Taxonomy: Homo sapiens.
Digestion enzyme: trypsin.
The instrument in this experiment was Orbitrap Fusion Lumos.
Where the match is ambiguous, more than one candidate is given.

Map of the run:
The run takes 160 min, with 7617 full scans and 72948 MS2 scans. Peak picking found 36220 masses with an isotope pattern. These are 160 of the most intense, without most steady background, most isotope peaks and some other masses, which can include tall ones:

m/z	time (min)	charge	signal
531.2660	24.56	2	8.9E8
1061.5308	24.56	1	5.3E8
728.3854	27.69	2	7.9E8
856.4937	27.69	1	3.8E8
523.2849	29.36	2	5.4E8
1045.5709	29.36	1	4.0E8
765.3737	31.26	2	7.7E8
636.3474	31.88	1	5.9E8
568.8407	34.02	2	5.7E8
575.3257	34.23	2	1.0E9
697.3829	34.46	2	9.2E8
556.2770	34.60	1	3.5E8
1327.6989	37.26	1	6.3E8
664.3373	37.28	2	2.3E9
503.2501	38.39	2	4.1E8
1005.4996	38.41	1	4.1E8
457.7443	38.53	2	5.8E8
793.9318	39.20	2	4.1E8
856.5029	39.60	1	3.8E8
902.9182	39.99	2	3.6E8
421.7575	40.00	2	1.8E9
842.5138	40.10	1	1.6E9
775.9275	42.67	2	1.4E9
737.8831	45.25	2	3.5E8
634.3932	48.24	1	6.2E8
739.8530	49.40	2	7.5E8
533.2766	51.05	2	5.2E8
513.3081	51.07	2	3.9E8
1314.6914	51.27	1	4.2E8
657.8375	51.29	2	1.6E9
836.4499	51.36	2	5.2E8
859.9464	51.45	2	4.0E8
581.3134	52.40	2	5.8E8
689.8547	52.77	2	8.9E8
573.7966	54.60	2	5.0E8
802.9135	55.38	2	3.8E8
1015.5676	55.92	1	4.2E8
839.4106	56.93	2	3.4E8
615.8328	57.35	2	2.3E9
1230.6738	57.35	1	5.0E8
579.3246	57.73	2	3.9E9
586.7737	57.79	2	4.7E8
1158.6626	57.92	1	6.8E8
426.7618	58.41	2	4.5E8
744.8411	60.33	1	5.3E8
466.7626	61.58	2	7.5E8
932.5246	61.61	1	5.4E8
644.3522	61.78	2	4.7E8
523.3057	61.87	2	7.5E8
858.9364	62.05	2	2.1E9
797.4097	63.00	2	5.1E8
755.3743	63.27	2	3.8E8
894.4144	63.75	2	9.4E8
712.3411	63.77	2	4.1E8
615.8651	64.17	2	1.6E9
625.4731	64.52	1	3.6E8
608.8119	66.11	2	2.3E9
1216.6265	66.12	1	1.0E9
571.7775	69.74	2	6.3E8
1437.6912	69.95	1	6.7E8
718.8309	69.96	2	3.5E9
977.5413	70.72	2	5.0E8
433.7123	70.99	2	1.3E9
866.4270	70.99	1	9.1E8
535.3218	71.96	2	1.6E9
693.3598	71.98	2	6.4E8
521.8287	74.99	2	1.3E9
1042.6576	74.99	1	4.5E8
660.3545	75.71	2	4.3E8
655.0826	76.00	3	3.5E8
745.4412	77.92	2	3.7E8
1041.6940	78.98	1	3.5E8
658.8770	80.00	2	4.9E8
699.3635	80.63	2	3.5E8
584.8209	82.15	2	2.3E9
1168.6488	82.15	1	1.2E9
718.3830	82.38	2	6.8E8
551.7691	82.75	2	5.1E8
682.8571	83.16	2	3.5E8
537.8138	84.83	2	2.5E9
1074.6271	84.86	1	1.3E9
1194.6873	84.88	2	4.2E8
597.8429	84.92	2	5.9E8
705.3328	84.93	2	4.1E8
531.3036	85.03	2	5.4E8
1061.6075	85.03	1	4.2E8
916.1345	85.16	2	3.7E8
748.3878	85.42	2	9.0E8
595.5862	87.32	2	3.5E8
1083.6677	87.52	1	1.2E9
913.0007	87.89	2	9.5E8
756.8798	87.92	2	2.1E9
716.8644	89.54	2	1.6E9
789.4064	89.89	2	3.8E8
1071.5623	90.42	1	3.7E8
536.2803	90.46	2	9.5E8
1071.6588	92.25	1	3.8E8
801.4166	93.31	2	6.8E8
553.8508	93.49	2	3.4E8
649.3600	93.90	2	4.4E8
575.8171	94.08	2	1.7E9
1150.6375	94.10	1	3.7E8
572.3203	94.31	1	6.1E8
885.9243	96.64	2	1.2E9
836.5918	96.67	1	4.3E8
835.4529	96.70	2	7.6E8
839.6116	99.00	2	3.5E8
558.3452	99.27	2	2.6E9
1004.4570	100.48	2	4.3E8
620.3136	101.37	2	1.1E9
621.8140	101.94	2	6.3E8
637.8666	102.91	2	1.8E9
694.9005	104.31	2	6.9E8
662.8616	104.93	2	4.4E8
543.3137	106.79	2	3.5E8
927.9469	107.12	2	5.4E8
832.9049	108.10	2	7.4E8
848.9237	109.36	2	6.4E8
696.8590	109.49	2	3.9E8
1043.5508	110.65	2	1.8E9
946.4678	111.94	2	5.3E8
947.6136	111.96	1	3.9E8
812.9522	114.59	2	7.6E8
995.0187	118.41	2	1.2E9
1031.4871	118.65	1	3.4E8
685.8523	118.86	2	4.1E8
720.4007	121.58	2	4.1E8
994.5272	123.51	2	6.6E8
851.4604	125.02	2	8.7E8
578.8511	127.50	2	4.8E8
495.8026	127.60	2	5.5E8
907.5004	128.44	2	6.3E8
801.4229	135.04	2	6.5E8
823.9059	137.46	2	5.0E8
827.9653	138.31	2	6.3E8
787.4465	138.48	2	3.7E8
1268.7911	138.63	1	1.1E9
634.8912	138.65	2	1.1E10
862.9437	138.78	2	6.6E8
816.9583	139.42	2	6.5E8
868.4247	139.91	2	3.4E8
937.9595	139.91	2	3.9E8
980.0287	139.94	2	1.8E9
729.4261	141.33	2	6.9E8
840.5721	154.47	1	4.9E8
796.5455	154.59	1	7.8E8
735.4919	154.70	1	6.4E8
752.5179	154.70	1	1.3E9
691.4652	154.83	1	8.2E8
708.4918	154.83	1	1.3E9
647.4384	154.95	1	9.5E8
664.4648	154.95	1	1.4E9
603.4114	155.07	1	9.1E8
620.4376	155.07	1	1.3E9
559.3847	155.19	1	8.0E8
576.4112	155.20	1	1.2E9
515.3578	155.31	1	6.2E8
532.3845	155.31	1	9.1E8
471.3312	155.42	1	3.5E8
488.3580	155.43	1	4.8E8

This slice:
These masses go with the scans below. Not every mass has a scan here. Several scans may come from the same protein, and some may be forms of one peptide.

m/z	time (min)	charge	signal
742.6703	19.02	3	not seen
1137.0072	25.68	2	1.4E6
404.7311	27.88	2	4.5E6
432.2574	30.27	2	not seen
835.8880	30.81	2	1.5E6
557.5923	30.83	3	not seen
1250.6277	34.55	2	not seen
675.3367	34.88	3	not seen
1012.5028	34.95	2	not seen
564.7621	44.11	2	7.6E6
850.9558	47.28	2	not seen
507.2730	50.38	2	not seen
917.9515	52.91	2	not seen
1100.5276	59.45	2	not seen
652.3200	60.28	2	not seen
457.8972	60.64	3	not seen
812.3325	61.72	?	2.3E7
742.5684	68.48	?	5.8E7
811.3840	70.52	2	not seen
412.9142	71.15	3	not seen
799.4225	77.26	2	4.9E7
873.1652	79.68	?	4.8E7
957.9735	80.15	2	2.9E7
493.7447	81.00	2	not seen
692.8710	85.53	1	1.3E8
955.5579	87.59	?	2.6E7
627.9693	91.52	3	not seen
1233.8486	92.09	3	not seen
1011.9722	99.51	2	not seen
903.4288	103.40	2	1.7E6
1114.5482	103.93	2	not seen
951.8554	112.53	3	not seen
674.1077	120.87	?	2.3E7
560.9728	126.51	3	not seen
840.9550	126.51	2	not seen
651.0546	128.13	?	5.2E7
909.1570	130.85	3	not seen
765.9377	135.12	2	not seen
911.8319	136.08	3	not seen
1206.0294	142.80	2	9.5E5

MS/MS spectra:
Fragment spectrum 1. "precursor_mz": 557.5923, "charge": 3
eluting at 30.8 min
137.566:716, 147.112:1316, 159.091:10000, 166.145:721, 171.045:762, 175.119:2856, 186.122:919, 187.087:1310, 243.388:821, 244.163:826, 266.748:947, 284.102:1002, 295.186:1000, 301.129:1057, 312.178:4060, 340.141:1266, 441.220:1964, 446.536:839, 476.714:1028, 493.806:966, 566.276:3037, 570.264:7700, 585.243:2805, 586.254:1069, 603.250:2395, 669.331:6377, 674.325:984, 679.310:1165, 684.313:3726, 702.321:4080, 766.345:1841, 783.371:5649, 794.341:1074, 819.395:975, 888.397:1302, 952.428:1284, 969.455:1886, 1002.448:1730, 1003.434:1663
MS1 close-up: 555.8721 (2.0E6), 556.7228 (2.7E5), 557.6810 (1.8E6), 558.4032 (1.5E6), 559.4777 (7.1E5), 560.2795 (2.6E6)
Peptide: GYHGSTVWNVEEHR, firm
Protein: Protein O-mannosyl-transferase 1 (POMT1, Q9Y6A1)
Assignments: 159.091 W immonium, 175.119 y1, 301.129 internal-YH, 312.178 y2, 340.141 b3-H2O, 441.220 y3, 476.714 y7-NH3^2, 570.264 y4, 585.243 b6-H2O, 603.250 b6, 669.331 y5, 674.325 a7, 684.313 b7-H2O, 702.321 b7, 766.345 y6-NH3, 783.371 y6, 888.397 b8, 952.428 y7-NH3, 969.455 y7, 1002.448 b9

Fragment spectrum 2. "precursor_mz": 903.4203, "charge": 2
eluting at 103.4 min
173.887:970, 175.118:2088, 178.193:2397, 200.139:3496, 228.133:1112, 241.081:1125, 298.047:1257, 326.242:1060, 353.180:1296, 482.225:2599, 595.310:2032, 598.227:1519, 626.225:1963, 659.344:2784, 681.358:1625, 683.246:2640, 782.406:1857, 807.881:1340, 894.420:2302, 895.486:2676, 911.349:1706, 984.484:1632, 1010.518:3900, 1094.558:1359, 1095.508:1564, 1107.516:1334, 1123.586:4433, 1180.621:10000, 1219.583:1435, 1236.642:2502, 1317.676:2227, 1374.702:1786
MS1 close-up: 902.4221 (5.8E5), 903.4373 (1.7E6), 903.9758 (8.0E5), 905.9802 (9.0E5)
Peptide: [+42.0106]-MEEGHGLDLTYITER, firm
Protein: Tensin-3 (TNS3, Q68CZ2)
Assignments: 175.118 y1, 598.227 a5, 626.225 b5, 659.344 y11^2, 681.358 y5, 683.246 b6, 782.406 y6, 894.420 precursor-H2O^2, 895.486 y7, 911.349 b8, 1010.518 y8, 1180.621 y10, 1317.676 y11, 1374.702 y12

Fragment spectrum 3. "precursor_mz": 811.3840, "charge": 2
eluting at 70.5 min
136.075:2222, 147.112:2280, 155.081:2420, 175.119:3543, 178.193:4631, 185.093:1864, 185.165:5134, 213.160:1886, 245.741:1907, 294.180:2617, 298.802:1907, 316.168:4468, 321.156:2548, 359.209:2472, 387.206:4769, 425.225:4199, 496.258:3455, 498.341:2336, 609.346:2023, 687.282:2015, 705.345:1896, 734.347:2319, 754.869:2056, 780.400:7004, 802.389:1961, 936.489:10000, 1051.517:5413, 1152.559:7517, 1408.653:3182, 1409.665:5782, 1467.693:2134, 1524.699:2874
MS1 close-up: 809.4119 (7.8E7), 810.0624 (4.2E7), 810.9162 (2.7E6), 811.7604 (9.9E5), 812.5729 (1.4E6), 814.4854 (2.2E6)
Peptide: PGPSMTDGVSSGFLNR, good
Protein: Isoform 2 of Myomegalin (PDE4DIP, Q5VU43-2) (or a close relative)
Assignments: 155.081 b2, 175.119 y1, 185.093 internal-PS, 321.156 b4-H2O, 734.347 y14^2, 780.400 y7, 936.489 y9, 1051.517 y10, 1152.559 y11, 1467.693 y14, 1524.699 y15

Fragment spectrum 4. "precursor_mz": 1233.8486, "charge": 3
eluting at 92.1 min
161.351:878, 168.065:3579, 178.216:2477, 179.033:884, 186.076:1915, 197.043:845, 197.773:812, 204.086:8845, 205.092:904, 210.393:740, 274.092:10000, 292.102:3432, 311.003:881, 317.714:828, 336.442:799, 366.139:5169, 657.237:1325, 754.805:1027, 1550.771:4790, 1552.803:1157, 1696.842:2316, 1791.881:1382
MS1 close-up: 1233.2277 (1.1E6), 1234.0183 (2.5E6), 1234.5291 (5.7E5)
Peptide: unknown

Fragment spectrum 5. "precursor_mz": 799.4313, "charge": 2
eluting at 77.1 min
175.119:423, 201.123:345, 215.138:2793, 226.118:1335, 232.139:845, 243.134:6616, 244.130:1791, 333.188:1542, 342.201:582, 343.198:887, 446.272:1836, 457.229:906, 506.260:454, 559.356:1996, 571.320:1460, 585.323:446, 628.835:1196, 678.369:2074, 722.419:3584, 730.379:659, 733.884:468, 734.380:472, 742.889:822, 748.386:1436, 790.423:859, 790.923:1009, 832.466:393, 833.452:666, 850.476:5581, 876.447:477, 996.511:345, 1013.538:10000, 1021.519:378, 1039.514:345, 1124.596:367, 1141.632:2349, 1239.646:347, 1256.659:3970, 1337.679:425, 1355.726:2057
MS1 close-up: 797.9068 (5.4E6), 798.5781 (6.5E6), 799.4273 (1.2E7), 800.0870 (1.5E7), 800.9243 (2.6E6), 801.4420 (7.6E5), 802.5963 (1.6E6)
Peptide: LEVN[+0.9840]KYQYLLTGR, firm
Protein: Metalloproteinase inhibitor 3 (TIMP3, P35625)
Assignments: 175.119 y1, 215.138 a2, 232.139 y2, 243.134 b2, 244.130 internal-N[+0.9840]K, 333.188 y3, 342.201 b3, 343.198 internal-VN[+0.9840]K, 446.272 y4, 457.229 b4, 506.260 internal-VN[+0.9840]KY, 559.356 y5, 571.320 y9^2, 585.323 b5, 628.835 y10^2, 678.369 y11^2, 722.419 y6, 730.379 b6-H2O, 733.884 y12-H2O^2, 734.380 y12-NH3^2, 742.889 y12^2, 748.386 b6, 790.423 precursor-H2O^2, 790.923 precursor-NH3^2, 832.466 y7-H2O, 833.452 y7-NH3, 850.476 y7, 876.447 b7, 996.511 y8-NH3, 1013.538 y8, 1039.514 b8, 1141.632 y9, 1239.646 y10-NH3, 1256.659 y10, 1355.726 y11

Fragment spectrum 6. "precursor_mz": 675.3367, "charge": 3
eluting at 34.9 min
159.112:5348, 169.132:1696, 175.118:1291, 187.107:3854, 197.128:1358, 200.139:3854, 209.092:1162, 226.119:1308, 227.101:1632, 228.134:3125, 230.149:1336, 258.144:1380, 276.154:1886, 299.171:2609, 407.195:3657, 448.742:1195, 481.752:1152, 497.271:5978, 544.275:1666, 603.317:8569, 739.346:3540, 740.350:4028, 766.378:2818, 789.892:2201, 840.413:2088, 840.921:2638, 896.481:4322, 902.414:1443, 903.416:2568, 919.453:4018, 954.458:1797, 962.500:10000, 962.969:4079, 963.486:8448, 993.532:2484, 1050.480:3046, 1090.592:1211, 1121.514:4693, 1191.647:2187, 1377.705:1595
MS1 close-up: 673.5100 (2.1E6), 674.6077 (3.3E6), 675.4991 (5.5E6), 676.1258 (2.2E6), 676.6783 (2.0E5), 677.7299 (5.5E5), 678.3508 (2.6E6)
Peptide: VSGTTSNGETKPVYPVMEK, firm
Protein: Sodium- and chloride-dependent GABA transporter 2 (SLC6A13, Q9NSD5)
Assignments: 159.112 a2, 169.132 internal-PV-CO, 187.107 b2, 197.128 internal-PV, 226.119 b3-H2O, 230.149 internal-TK, 258.144 y2-H2O, 276.154 y2, 407.195 y3, 481.752 y8^2, 603.317 y5, 766.378 y6, 789.892 y14^2, 840.413 y15^2, 840.921 y15^2+i, 919.453 y17^2, 954.458 y18-NH3^2, 962.500 y8, 962.969 y18^2, 1090.592 y9, 1191.647 y10, 1377.705 y12

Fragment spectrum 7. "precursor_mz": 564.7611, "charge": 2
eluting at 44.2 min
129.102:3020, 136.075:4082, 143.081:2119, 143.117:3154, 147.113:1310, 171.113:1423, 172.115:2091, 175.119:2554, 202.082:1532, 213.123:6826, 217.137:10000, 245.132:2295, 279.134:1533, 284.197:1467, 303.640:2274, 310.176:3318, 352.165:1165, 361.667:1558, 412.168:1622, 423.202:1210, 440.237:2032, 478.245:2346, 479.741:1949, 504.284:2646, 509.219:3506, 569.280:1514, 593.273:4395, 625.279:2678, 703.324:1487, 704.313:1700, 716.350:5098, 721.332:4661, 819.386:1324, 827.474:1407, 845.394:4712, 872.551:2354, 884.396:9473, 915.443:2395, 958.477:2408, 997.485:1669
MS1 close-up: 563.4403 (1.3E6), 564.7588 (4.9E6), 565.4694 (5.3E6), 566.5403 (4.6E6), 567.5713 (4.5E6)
Peptide: MLYQDMTAR, firm
Protein: von Willebrand factor A domain-containing protein 8 (VWA8, A3KMH1)
Assignments: 136.075 Y immonium, 175.119 y1, 217.137 a2, 245.132 b2, 352.165 y6-H2O^2, 478.245 y4, 593.273 y5, 703.324 y6-H2O, 704.313 y6-NH3, 721.332 y6, 884.396 y7, 997.485 y8

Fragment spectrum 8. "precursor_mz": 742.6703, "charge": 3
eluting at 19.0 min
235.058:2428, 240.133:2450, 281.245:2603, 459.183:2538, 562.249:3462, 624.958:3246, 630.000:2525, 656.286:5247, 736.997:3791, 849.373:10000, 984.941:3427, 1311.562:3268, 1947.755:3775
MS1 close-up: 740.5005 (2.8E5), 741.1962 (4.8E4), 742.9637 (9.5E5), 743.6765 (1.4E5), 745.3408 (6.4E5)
Peptide: KEDEEGKVGPGNHGTEGSGGER, tentative
Protein: Translocation protein SEC62 (SEC62, Q99442), if the peptide is right
Assignments: 240.133 b2-H2O, 562.249 y6, 656.286 y14^2, 736.997 precursor-NH3^3, 849.373 y9, 984.941 y20^2, 1311.562 y14

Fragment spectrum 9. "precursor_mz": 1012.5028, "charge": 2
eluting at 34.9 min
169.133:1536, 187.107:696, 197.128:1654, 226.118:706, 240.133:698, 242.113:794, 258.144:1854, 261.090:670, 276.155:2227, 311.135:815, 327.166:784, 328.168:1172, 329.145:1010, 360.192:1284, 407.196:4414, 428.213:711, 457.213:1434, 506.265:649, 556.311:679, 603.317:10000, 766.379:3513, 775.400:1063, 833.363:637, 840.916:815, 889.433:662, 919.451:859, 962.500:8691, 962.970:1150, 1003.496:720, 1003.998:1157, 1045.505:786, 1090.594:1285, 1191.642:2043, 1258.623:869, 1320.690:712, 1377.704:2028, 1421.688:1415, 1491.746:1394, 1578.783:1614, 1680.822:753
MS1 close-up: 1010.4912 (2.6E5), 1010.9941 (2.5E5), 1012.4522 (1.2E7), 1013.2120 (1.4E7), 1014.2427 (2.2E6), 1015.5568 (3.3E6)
The same neutral mass as scan 6, in a different charge state and at about the same time. Shared peaks include scan 6's y5, y6, y8, y9, y10, y12, y17^2 and y18^2.
Peptide: VSGTTSNGETKPVYPVMEK, firm
Protein: Sodium- and chloride-dependent GABA transporter 2 (SLC6A13, Q9NSD5)
Assignments: 169.133 internal-PV-CO, 187.107 b2, 197.128 internal-PV, 226.118 b3-H2O, 258.144 y2-H2O, 261.090 internal-ME, 276.155 y2, 327.166 b4-H2O, 328.168 internal-PVM, 360.192 internal-PVY, 407.196 y3, 428.213 b5-H2O, 457.213 internal-PVME, 506.265 y4, 556.311 internal-PVYPV, 603.317 y5, 766.379 y6, 833.363 b9, 919.451 y17^2, 962.500 y8, 962.970 y18^2, 1003.496 precursor-H2O^2, 1003.998 precursor-NH3^2, 1090.594 y9, 1191.642 y10, 1258.623 b13, 1320.690 y11, 1377.704 y12, 1421.688 b14, 1491.746 y13, 1578.783 y14

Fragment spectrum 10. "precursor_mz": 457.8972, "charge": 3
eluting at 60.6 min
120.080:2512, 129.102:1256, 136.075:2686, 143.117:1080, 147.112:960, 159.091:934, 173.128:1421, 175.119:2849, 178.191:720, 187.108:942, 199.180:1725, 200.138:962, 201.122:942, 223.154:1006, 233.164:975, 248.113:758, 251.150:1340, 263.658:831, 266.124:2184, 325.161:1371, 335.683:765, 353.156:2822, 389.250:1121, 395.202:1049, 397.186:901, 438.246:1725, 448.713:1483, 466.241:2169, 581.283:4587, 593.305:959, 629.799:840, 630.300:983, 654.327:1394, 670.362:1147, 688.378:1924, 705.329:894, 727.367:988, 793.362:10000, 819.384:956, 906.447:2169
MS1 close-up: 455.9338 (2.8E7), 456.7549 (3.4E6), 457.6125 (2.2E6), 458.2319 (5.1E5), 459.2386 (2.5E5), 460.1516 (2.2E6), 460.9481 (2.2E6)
Peptide: LSGAHLPDWGYR, firm
Protein: Protein O-mannosyl-transferase 1 (POMT1, Q9Y6A1)
Assignments: 136.075 Y immonium, 159.091 W immonium, 173.128 a2, 175.119 y1, 201.122 b2, 223.154 internal-HL-CO, 251.150 internal-HL, 266.124 internal-GAH, 353.156 internal-SGAH, 395.202 y3, 397.186 y6^2, 438.246 a5, 466.241 b5, 581.283 y4, 629.799 y11^2, 630.300 y11^2+i, 793.362 y6, 906.447 y7

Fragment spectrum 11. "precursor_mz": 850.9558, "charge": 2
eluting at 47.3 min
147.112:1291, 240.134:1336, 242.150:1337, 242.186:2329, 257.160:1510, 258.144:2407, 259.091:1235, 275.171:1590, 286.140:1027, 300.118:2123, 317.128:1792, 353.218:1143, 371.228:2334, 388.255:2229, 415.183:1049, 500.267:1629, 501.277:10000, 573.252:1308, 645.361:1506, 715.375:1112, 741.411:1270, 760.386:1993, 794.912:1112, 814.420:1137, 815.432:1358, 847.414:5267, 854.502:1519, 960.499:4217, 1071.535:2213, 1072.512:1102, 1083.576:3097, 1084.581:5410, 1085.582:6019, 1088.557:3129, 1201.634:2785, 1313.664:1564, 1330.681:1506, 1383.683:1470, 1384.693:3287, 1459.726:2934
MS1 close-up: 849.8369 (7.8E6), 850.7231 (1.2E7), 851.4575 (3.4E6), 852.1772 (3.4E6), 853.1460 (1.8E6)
Peptide: LKEELQLSDEQLQK, firm
Protein: von Willebrand factor A domain-containing protein 8 (VWA8, A3KMH1)
Assignments: 147.112 y1, 242.150 internal-LQ, 242.186 b2, 257.160 y2-H2O, 258.144 y2-NH3, 259.091 internal-EE, 275.171 y2, 353.218 b3-H2O, 371.228 b3, 388.255 y3, 500.267 b4, 645.361 y5, 741.411 b6, 760.386 y6, 847.414 y7, 854.502 b7, 960.499 y8, 1071.535 y9-NH3, 1088.557 y9, 1201.634 y10, 1313.664 b11, 1330.681 y11, 1459.726 y12
Probably mixed in: MGQPSDPTAVVDPQTR [z=2] - 317.128 b3, 501.277 y4, 715.375 y6, 1083.576 y10

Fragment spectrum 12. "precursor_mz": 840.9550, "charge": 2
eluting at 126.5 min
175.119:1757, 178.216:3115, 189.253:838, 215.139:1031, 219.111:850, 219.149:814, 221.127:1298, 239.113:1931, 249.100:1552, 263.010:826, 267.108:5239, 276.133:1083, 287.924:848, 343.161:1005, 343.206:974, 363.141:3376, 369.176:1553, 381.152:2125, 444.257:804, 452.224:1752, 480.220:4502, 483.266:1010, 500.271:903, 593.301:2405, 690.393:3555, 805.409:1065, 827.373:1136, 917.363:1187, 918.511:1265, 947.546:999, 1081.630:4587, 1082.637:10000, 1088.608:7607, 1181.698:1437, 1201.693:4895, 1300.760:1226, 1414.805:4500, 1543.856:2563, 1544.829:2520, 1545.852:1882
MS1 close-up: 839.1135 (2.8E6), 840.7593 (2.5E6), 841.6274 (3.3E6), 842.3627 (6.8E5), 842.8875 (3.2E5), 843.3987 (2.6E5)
Peptide: HENVIGLLDVFTPAR, firm
Protein: Mitogen-activated protein kinase 14 (MAPK14, Q16539)
Assignments: 175.119 y1, 239.113 a2, 249.100 b2-H2O, 267.108 b2, 343.161 internal-ENV, 343.206 y3, 363.141 b3-H2O, 381.152 b3, 444.257 y4, 452.224 a4, 480.220 b4, 593.301 b5, 690.393 y6, 918.511 y8, 1088.608 y10, 1201.693 y11, 1300.760 y12, 1414.805 y13, 1543.856 y14

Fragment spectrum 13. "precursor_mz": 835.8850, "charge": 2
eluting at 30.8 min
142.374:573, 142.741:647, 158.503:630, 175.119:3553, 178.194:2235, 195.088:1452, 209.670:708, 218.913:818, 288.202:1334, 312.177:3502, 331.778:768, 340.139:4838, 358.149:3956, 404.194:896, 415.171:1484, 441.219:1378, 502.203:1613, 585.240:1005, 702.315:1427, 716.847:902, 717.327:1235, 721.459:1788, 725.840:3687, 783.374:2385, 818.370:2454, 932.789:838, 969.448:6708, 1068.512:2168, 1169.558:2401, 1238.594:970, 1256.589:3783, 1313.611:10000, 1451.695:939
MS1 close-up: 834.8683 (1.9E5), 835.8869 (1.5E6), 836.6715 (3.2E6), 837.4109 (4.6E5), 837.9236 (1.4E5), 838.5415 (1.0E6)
The same neutral mass as scan 1, at another charge and at about the same time. The peaks in common include scan 1's b7, y1, y2, y3, y6 and y7.
Peptide: GYHGSTVWNVEEHR, firm
Protein: Protein O-mannosyl-transferase 1 (POMT1, Q9Y6A1)
Assignments: 175.119 y1, 195.088 internal-HG, 312.177 y2, 340.139 b3-H2O, 358.149 b3, 415.171 b4, 441.219 y3, 502.203 b5, 585.240 b6-H2O, 702.315 b7, 716.847 y12-H2O^2, 717.327 y12-NH3^2, 725.840 y12^2, 783.374 y6, 969.448 y7, 1068.512 y8, 1169.558 y9, 1238.594 y10-H2O, 1256.589 y10, 1313.611 y11

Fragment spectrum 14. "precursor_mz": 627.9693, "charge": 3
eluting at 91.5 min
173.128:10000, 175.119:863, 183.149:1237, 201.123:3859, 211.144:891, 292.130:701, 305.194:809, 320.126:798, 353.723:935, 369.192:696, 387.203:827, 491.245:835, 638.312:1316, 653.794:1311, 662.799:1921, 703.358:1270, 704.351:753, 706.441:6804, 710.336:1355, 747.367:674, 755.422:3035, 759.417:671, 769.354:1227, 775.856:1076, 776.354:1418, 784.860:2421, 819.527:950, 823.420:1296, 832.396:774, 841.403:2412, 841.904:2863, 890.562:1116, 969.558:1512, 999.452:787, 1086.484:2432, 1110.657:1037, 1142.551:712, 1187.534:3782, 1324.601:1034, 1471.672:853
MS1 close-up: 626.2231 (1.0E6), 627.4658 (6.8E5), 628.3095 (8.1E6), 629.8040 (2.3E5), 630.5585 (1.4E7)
Peptide: TVLPFHTSTEMFQGMR, firm
Protein: Short-chain dehydrogenase/reductase 3 (DHRS3, O75911)
Assignments: 173.128 a2, 175.119 y1, 201.123 b2, 211.144 internal-LP, 491.245 y4, 638.312 y5, 653.794 y11-H2O^2, 662.799 y11^2, 769.354 y6, 775.856 y13-H2O^2, 776.354 y13-NH3^2, 784.860 y13^2, 832.396 y14-H2O^2, 841.403 y14^2, 841.904 y14^2+i, 999.452 y8, 1086.484 y9, 1187.534 y10, 1324.601 y11, 1471.672 y12

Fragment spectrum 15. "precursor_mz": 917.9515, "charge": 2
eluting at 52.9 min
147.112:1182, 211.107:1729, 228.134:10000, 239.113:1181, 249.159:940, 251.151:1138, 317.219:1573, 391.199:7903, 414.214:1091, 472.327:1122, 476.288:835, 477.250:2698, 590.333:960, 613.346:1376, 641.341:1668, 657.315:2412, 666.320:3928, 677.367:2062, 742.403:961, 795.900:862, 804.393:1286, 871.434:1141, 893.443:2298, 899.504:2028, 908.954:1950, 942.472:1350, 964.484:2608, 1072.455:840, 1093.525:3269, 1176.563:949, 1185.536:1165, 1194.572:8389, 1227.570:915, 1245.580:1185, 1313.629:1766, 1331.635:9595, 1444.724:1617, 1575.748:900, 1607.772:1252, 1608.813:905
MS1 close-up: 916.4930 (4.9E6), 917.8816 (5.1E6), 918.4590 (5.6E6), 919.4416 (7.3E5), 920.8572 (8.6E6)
Peptide: VQYIHTEASESLC[+57.0215]GLK, firm
Protein: Metalloproteinase inhibitor 3 (TIMP3, P35625)
Assignments: 147.112 y1, 211.107 b2-NH3, 228.134 b2, 239.113 internal-HT, 251.151 internal-IH, 317.219 y3, 391.199 b3, 414.214 internal-YIH, 477.250 y4, 590.333 y5, 613.346 a5, 641.341 b5, 657.315 y12-H2O^2, 666.320 y12^2, 677.367 y6, 804.393 y14^2, 871.434 b7, 893.443 y8, 908.954 precursor-H2O^2, 942.472 b8, 964.484 y9, 1093.525 y10, 1176.563 y11-H2O, 1194.572 y11, 1227.570 b11-H2O, 1245.580 b11, 1313.629 y12-H2O, 1331.635 y12, 1444.724 y13, 1607.772 y14

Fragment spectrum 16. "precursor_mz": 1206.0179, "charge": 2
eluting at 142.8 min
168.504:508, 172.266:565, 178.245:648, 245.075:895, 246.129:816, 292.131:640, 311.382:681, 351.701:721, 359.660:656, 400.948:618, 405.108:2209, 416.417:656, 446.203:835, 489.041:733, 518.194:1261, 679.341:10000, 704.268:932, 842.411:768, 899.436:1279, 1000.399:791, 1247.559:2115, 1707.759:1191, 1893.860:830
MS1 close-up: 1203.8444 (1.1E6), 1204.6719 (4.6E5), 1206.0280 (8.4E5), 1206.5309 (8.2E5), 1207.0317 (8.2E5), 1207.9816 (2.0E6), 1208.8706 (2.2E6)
Peptide: N[+0.9840]EC[+57.0215]LWTDMLSNFGYPGYQSK, good
Protein: Metalloproteinase inhibitor 3 (TIMP3, P35625)
Assignments: 245.075 b2, 292.131 internal-YQ, 405.108 b3, 446.203 internal-PGYQ, 518.194 b4, 679.341 y6, 704.268 b5, 842.411 y7, 899.436 y8, 1247.559 y11, 1707.759 y15, 1893.860 y16

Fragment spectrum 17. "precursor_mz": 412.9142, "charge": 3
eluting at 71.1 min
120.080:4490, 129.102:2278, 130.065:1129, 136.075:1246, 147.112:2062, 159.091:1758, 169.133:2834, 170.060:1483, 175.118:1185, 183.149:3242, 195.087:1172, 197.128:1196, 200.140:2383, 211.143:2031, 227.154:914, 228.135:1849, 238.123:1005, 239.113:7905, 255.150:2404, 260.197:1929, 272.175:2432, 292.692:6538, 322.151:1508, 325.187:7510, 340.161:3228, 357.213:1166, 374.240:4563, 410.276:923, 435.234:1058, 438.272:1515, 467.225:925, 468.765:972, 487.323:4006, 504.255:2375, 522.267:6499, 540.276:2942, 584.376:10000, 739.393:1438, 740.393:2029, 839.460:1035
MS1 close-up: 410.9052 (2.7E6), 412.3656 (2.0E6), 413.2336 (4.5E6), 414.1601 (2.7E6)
Peptide: THTISLPINLK, firm
Protein: von Willebrand factor A domain-containing protein 8 (VWA8, A3KMH1)
Assignments: 129.102 y1-H2O, 147.112 y1, 183.149 internal-LP-CO, 200.140 internal-IN-CO, 211.143 internal-LP, 228.135 internal-IN, 239.113 b2, 260.197 y2, 292.692 y5^2, 322.151 b3-H2O, 325.187 internal-PIN, 340.161 b3, 357.213 y3-NH3, 374.240 y3, 435.234 b4-H2O, 438.272 internal-LPIN, 487.323 y4, 522.267 b5-H2O, 540.276 b5, 584.376 y5

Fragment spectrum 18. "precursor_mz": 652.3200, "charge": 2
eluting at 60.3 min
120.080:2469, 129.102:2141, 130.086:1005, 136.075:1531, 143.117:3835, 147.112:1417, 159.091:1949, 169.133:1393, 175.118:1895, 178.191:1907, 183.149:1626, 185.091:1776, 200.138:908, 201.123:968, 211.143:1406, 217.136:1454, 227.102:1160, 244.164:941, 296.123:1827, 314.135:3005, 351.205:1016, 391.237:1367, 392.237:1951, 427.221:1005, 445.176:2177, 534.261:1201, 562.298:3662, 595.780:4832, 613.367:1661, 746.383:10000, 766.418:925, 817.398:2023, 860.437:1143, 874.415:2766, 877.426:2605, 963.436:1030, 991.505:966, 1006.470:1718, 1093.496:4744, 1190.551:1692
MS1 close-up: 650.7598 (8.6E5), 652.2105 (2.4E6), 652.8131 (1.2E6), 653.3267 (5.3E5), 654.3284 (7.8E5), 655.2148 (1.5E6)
Peptide: IPSEMPSPNFGK, firm
Protein: Sodium-dependent neutral amino acid transporter B(0)AT2 (SLC6A15, Q9H2J7)
Assignments: 120.080 F immonium, 129.102 y1-H2O, 130.086 y1-NH3, 147.112 y1, 183.149 a2, 185.091 internal-PS, 211.143 b2, 296.123 internal-PSE-H2O, 314.135 internal-PSE, 351.205 y3, 427.221 b4, 445.176 internal-PSEM, 562.298 y5, 595.780 y11^2, 746.383 y7, 877.426 y8, 1006.470 y9, 1093.496 y10, 1190.551 y11

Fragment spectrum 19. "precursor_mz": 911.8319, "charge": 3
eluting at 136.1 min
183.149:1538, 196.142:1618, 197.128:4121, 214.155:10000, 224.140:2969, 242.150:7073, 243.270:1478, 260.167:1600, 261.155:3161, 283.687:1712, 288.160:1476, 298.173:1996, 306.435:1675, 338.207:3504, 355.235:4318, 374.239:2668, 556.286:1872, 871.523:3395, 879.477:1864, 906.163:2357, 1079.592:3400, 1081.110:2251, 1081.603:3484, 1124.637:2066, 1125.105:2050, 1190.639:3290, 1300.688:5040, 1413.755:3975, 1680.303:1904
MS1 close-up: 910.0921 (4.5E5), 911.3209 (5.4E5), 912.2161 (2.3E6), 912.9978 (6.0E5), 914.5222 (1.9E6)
Peptide: QLIMSPLITSHVIGENEPLTSVLNK, good
Protein: Dedicator of cytokinesis protein 5 (DOCK5, Q9H7D0)
Assignments: 214.155 a2, 224.140 b2-H2O, 242.150 b2, 261.155 y2, 338.207 b3-NH3, 355.235 b3, 374.239 y3, 556.286 b5-NH3, 871.523 y8, 906.163 precursor-NH3^3, 1081.110 y20^2, 1081.603 y20^2+i, 1300.688 y12, 1413.755 y13

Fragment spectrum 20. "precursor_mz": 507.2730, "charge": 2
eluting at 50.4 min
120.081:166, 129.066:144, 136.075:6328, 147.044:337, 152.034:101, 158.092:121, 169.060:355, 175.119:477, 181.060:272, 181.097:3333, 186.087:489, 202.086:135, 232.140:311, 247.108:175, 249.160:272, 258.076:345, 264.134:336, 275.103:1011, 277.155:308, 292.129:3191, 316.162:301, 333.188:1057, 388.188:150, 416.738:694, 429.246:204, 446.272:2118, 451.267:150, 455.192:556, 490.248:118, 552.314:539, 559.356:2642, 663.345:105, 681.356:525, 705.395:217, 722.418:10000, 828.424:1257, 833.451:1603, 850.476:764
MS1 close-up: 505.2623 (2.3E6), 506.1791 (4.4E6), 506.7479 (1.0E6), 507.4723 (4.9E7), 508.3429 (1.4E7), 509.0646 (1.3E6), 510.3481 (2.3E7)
Compared with scan 5, this peptide measures about 584.32 Da lighter. Recurring here: scan 5's y1, y2, y3, y4, y5, y6 and y7. Shifted by that mass: scan 5's b7 to 292.129 (b2 here), b8 to 455.192 (b3 here).
Peptide: YQYLLTGR, firm
Protein: Metalloproteinase inhibitor 3 (TIMP3, P35625)
Assignments: 136.075 Y immonium, 158.092 y1-NH3, 175.119 y1, 232.140 y2, 249.160 internal-YL-CO, 264.134 a2, 275.103 b2-NH3, 277.155 internal-YL, 292.129 b2, 316.162 y3-NH3, 333.188 y3, 416.738 y7-H2O^2, 429.246 y4-NH3, 446.272 y4, 455.192 b3, 559.356 y5, 663.345 b5-H2O, 681.356 b5, 705.395 y6-NH3, 722.418 y6, 833.451 y7-NH3, 850.476 y7

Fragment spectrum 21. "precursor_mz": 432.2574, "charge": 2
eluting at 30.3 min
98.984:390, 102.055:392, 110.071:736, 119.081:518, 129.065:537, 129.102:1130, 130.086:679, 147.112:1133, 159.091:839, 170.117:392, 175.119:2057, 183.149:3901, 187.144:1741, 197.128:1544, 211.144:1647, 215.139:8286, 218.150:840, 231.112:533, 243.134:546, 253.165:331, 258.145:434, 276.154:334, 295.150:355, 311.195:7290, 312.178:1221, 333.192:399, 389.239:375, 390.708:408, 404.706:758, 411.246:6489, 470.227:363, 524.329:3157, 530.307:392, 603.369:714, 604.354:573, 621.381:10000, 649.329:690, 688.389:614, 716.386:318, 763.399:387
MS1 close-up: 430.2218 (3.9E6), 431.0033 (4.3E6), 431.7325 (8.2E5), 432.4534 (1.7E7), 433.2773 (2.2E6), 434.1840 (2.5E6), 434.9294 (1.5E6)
Peptide: EIPIVHR, good
Protein: Signal peptidase complex catalytic subunit SEC11A (SEC11A, P67812)
Assignments: 102.055 a1, 110.071 H immonium, 175.119 y1, 183.149 internal-IP-CO, 211.144 internal-IP, 215.139 a2, 243.134 b2, 295.150 y2-NH3, 311.195 y5^2, 312.178 y2, 411.246 y3, 524.329 y4, 604.354 y5-NH3, 621.381 y5

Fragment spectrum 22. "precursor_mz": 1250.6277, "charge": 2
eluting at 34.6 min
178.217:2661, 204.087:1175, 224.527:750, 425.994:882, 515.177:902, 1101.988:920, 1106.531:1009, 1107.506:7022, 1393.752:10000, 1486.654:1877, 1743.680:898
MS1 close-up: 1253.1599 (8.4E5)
Peptide: LPVHSIIASM[+15.9949]GTVAIDLQDTSC[+57.0215]R, tentative
Protein: Potassium channel subfamily T member 2 (KCNT2, Q6UVM3), if the peptide is right
Assignments: 1107.506 y9, 1393.752 b14

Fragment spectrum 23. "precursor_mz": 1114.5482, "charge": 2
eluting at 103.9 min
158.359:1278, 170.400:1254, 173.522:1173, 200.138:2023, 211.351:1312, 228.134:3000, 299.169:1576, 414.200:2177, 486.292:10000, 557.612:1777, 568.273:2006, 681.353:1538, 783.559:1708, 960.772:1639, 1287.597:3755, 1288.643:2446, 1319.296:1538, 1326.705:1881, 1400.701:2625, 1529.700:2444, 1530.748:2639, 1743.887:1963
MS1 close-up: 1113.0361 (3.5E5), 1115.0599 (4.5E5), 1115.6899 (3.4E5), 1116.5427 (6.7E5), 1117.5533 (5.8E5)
Peptide: NLADATIEINTDDNLEPELK, good
Protein: von Willebrand factor A domain-containing protein 8 (VWA8, A3KMH1)
Assignments: 200.138 a2, 228.134 b2, 299.169 b3, 414.200 b4, 486.292 y4, 568.273 b6-H2O, 681.353 b7-H2O, 1287.597 y11, 1400.701 y12, 1743.887 y15

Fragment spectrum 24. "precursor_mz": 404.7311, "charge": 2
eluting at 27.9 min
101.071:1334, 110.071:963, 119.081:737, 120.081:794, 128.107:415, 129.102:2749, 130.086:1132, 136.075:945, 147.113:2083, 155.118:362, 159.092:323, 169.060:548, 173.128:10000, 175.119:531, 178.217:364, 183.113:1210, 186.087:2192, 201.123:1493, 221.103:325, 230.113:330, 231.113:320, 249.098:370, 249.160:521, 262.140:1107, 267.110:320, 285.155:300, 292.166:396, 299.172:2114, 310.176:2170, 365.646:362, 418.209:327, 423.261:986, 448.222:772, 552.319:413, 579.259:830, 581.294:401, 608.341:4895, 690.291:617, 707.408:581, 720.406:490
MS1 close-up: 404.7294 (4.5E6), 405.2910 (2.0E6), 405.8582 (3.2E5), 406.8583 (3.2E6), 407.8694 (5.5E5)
Peptide: TVGQLYK, firm
Protein: Myosin-14 (MYH14, Q7Z406) (or a close relative)
Assignments: 101.071 Q immonium, 129.102 y1-H2O, 130.086 y1-NH3, 136.075 Y immonium, 147.113 y1, 173.128 a2, 183.113 b2-H2O, 186.087 internal-GQ, 201.123 b2, 285.155 internal-VGQ, 292.166 y2-H2O, 299.172 internal-GQL, 310.176 y2, 423.261 y3, 608.341 y5, 707.408 y6

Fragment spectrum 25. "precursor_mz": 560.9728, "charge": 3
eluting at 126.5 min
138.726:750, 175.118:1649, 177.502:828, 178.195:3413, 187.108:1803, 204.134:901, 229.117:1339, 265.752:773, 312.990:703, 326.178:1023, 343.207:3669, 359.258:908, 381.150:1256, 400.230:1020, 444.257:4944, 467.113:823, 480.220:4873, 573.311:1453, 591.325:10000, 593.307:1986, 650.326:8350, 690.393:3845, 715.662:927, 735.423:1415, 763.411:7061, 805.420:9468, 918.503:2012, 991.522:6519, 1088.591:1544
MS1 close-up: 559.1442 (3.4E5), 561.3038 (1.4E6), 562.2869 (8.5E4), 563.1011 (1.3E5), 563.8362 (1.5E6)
The same neutral mass as scan 12, at another charge and at about the same time. Recurring here: that scan's b3, b4, b5, y1, y3, y4, y6 and y8.
Peptide: HENVIGLLDVFTPAR, firm
Protein: Mitogen-activated protein kinase 14 (MAPK14, Q16539)
Assignments: 175.118 y1, 229.117 internal-LD, 326.178 y3-NH3, 343.207 y3, 381.150 b3, 444.257 y4, 480.220 b4, 573.311 y5-H2O, 591.325 y5, 593.307 b5, 650.326 b6, 690.393 y6, 763.411 b7, 805.420 y7, 918.503 y8, 991.522 b9

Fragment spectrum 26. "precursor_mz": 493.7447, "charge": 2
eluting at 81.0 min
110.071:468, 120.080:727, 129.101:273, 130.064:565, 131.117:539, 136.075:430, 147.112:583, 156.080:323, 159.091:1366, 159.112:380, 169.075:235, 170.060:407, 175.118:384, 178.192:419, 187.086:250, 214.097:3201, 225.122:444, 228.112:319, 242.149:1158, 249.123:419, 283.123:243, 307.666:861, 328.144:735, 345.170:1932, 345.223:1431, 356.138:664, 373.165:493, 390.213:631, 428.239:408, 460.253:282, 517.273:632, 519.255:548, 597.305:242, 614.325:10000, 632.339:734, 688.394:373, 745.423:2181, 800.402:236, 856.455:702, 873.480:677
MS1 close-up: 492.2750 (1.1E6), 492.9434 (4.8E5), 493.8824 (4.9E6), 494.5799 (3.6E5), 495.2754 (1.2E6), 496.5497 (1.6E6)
Peptide: WWPGDLGR, firm
Protein: Peroxisomal acyl-coenzyme A oxidase 2 (ACOX2, Q99424)
Assignments: 159.091 W immonium, 175.118 y1, 307.666 y6^2, 345.170 a2, 345.223 y3, 373.165 b2, 460.253 y4, 517.273 y5, 614.325 y6, 800.402 y7
Probably mixed in: IQILEGWK [z=2] - 147.112 y1, 242.149 b2, 390.213 y3, 519.255 y4, 632.339 y5, 745.423 y6, 873.480 y7

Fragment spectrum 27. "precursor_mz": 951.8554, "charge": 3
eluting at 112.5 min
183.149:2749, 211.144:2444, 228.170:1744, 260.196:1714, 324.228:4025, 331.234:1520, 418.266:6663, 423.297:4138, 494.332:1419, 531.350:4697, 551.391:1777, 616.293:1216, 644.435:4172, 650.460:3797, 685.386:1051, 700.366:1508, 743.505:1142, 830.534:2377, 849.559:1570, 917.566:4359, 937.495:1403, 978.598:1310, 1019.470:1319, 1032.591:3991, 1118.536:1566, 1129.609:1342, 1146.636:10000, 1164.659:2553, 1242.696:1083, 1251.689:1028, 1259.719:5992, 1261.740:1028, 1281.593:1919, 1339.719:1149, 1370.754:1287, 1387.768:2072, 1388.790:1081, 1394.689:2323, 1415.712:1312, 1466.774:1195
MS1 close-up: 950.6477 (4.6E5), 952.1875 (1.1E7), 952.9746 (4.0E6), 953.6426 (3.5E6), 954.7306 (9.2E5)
Peptide: KVPILVAQEGESSQQLNDSSVIISALK, firm
Protein: Prostaglandin E synthase 2 (PTGES2, Q9H7Z7)
Assignments: 211.144 b2-NH3, 228.170 b2, 260.196 y2, 324.228 internal-PIL, 331.234 y3, 418.266 y4, 423.297 internal-VPIL, 494.332 internal-PILVA, 531.350 y5, 551.391 b5, 644.435 y6, 650.460 b6, 685.386 y13-H2O^2, 743.505 y7, 830.534 y8, 849.559 b8, 917.566 y9, 978.598 b9, 1032.591 y10, 1129.609 y11-NH3, 1146.636 y11, 1164.659 b11, 1242.696 y12-NH3, 1251.689 b12, 1259.719 y12, 1370.754 y13-NH3, 1387.768 y13, 1466.774 b14

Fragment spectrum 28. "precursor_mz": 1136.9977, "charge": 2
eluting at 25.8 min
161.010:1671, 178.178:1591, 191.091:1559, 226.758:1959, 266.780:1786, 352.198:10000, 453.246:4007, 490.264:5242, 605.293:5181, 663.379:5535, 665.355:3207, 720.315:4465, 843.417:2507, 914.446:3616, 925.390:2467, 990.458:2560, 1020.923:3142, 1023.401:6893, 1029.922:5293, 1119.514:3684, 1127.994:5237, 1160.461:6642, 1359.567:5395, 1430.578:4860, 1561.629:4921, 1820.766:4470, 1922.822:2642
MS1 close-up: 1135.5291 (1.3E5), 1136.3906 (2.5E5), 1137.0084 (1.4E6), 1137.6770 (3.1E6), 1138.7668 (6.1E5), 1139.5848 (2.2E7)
Peptide: TLHTSTAMAAQHGMDDDGTGQK, firm
Protein: Gelsolin (GSN, P06396)
Assignments: 352.198 b3, 453.246 b4, 490.264 y5, 605.293 y6, 720.315 y7, 843.417 b8, 914.446 b9, 1020.923 y20-H2O^2, 1023.401 y10, 1029.922 y20^2, 1127.994 precursor-H2O^2, 1160.461 y11, 1359.567 y13, 1430.578 y14, 1561.629 y15, 1820.766 y18

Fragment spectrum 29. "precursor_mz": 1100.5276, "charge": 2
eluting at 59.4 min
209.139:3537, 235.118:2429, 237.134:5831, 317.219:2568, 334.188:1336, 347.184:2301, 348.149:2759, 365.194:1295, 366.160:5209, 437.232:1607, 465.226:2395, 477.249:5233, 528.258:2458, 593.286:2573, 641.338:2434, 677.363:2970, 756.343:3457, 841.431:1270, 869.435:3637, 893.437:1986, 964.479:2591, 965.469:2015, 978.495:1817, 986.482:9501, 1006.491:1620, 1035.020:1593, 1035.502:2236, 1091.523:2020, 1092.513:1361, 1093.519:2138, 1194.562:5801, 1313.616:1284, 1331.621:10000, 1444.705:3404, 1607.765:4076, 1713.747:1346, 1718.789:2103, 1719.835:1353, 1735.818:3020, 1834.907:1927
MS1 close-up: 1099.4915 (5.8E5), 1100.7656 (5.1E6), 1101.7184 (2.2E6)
Relative to scan 15, this peptide measures about 365.15 Da heavier. Recurring here: scan 15's y6, y8, y9, y10, y11, y12, y13 and y14. Moved by the same mass: scan 15's b2 to 593.286 (b5 here), b3 to 756.343 (b6 here), b5 to 1006.491 (b8 here).
Peptide: MPHVQYIHTEASESLC[+57.0215]GLK, firm
Protein: Metalloproteinase inhibitor 3 (TIMP3, P35625)
Assignments: 209.139 internal-HV-CO, 235.118 internal-PH, 237.134 internal-HV, 317.219 y3, 334.188 internal-PHV, 348.149 b3-H2O, 365.194 internal-HVQ, 366.160 b3, 437.232 a4, 465.226 b4, 477.249 y4, 528.258 internal-HVQY, 593.286 b5, 677.363 y6, 756.343 b6, 869.435 b7, 893.437 y8, 964.479 y9, 978.495 a8, 986.482 y17^2, 1006.491 b8, 1035.020 y18^2, 1091.523 precursor-H2O^2, 1093.519 y10, 1194.562 y11, 1313.616 y12-H2O, 1331.621 y12, 1444.705 y13, 1607.765 y14, 1718.789 y15-NH3, 1735.818 y15, 1834.907 y16

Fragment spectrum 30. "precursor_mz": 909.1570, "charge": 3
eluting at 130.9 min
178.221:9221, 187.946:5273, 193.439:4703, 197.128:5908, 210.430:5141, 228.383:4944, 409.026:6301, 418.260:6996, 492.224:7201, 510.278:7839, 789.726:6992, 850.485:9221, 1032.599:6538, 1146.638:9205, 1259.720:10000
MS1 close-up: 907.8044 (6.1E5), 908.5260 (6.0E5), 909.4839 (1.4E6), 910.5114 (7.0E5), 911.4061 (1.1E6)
Relative to scan 27, the neutral mass is about 128.10 Da lighter. Shared peaks include scan 27's y10, y11 and y12.
Peptide: VPILVAQEGESSQQLNDSSVIISALK, tentative
Protein: Prostaglandin E synthase 2 (PTGES2, Q9H7Z7), if the peptide is right
Assignments: 197.128 b2, 1032.599 y10, 1146.638 y11, 1259.720 y12

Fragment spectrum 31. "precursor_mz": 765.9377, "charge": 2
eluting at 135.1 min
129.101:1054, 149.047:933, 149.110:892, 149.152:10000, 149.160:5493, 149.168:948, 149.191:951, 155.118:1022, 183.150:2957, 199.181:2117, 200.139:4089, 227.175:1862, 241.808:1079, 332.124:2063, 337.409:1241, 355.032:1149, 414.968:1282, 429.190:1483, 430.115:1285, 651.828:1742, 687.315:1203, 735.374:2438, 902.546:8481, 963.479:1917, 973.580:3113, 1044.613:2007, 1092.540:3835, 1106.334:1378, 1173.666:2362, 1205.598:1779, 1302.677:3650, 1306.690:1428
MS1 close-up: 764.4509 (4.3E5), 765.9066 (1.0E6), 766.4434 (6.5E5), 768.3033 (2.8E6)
Peptide: ILMEAAPGLLALYR, good
Protein: Dol-P-Man:Man(7)GlcNAc(2)-PP-Dol alpha-1,6-mannosyltransferase (ALG12, Q9BV10)
Assignments: 199.181 a2, 227.175 b2, 902.546 y8, 973.580 y9, 1044.613 y10, 1173.666 y11

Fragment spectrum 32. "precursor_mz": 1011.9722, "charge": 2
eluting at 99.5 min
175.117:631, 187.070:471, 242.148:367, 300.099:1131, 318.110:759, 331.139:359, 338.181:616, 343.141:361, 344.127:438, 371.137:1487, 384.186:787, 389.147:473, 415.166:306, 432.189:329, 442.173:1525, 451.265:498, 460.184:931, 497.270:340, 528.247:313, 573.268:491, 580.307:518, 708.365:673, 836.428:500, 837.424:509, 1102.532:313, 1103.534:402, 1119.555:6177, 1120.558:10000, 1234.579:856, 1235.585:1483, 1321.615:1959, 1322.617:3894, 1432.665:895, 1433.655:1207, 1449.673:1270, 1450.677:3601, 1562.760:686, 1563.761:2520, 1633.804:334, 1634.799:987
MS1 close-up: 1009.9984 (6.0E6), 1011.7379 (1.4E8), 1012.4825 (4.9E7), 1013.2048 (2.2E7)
Peptide: EGMAALQSDPWQQELYR as its M+1 isotope, good
Protein: Very long-chain specific acyl-CoA dehydrogenase, mitochondrial (ACADVL, P49748)
Assignments: 175.117 y1, 187.070 b2, 242.148 internal-LQ, 300.099 b3-H2O, 318.110 b3, 331.139 internal-GMAA, 338.181 y2, 371.137 b4-H2O, 389.147 b4, 432.189 a5, 442.173 b5-H2O, 451.265 y3, 460.184 b5, 573.268 b6, 580.307 y4, 708.365 y5, 836.428 y6, 837.424 y6+i, 1102.532 y8-NH3, 1103.534 y8-NH3+i, 1119.555 y8, 1120.558 y8+i, 1234.579 y9, 1235.585 y9+i, 1321.615 y10, 1322.617 y10+i, 1449.673 y11, 1450.677 y11+i, 1562.760 y12, 1563.761 y12+i, 1633.804 y13, 1634.799 y13+i

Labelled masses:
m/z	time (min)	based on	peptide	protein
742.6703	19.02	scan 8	KEDEEGKVGPGNHGTEGSGGER (uncertain)	SEC62, if the peptide is right
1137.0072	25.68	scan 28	TLHTSTAMAAQHGMDDDGTGQK	GSN
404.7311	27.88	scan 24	TVGQLYK	MYH14 (or a close relative)
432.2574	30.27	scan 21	EIPIVHR	SEC11A
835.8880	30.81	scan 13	GYHGSTVWNVEEHR	POMT1
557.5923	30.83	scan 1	GYHGSTVWNVEEHR	POMT1
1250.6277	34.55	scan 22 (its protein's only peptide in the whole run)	LPVHSIIASM[+15.9949]GTVAIDLQDTSC[+57.0215]R (uncertain)	KCNT2, if the peptide is right (rests on one peptide)
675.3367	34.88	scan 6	VSGTTSNGETKPVYPVMEK	SLC6A13
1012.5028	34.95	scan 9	VSGTTSNGETKPVYPVMEK	SLC6A13
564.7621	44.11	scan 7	MLYQDMTAR	VWA8
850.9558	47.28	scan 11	LKEELQLSDEQLQK	VWA8
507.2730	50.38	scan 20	YQYLLTGR	TIMP3
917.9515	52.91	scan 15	VQYIHTEASESLC[+57.0215]GLK	TIMP3
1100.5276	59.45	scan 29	MPHVQYIHTEASESLC[+57.0215]GLK	TIMP3
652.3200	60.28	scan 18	IPSEMPSPNFGK	SLC6A15
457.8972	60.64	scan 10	LSGAHLPDWGYR	POMT1
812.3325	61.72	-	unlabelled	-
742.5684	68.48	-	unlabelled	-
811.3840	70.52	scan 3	PGPSMTDGVSSGFLNR	PDE4DIP (or a close relative)
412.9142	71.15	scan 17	THTISLPINLK	VWA8
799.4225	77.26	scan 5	LEVN[+0.9840]KYQYLLTGR	TIMP3
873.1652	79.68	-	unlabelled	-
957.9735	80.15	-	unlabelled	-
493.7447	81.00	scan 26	WWPGDLGR	ACOX2
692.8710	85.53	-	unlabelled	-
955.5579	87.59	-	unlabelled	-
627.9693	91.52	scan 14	TVLPFHTSTEMFQGMR	DHRS3
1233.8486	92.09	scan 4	unlabelled	-
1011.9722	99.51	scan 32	EGMAALQSDPWQQELYR as its M+1 isotope	ACADVL
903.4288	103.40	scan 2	[+42.0106]-MEEGHGLDLTYITER	TNS3
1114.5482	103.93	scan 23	NLADATIEINTDDNLEPELK	VWA8
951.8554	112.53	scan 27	KVPILVAQEGESSQQLNDSSVIISALK	PTGES2
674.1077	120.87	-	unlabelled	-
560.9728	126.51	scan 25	HENVIGLLDVFTPAR	MAPK14
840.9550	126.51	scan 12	HENVIGLLDVFTPAR	MAPK14
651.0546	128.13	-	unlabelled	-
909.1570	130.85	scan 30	VPILVAQEGESSQQLNDSSVIISALK (uncertain)	PTGES2, if the peptide is right
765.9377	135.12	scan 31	ILMEAAPGLLALYR	ALG12
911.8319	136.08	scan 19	QLIMSPLITSHVIGENEPLTSVLNK	DOCK5
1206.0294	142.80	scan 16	N[+0.9840]EC[+57.0215]LWTDMLSNFGYPGYQSK	TIMP3

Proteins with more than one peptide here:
- Scans 1, 10 and 13: 2 peptides of Protein O-mannosyl-transferase 1 (POMT1, Q9Y6A1). These scans cover residues 478-489 and 501-514 of its 747 residues.
- Scans 5, 15, 16, 20 and 29: 5 peptides of Metalloproteinase inhibitor 3 (TIMP3, P35625). These scans cover residues 76-107 and 161-180 of its 211 residues.
- Scans 7, 11, 17 and 23: 4 peptides of von Willebrand factor A domain-containing protein 8 (VWA8, A3KMH1). These scans cover residues 472-480, 553-566, 701-720 and 1260-1270 of its 1905 residues.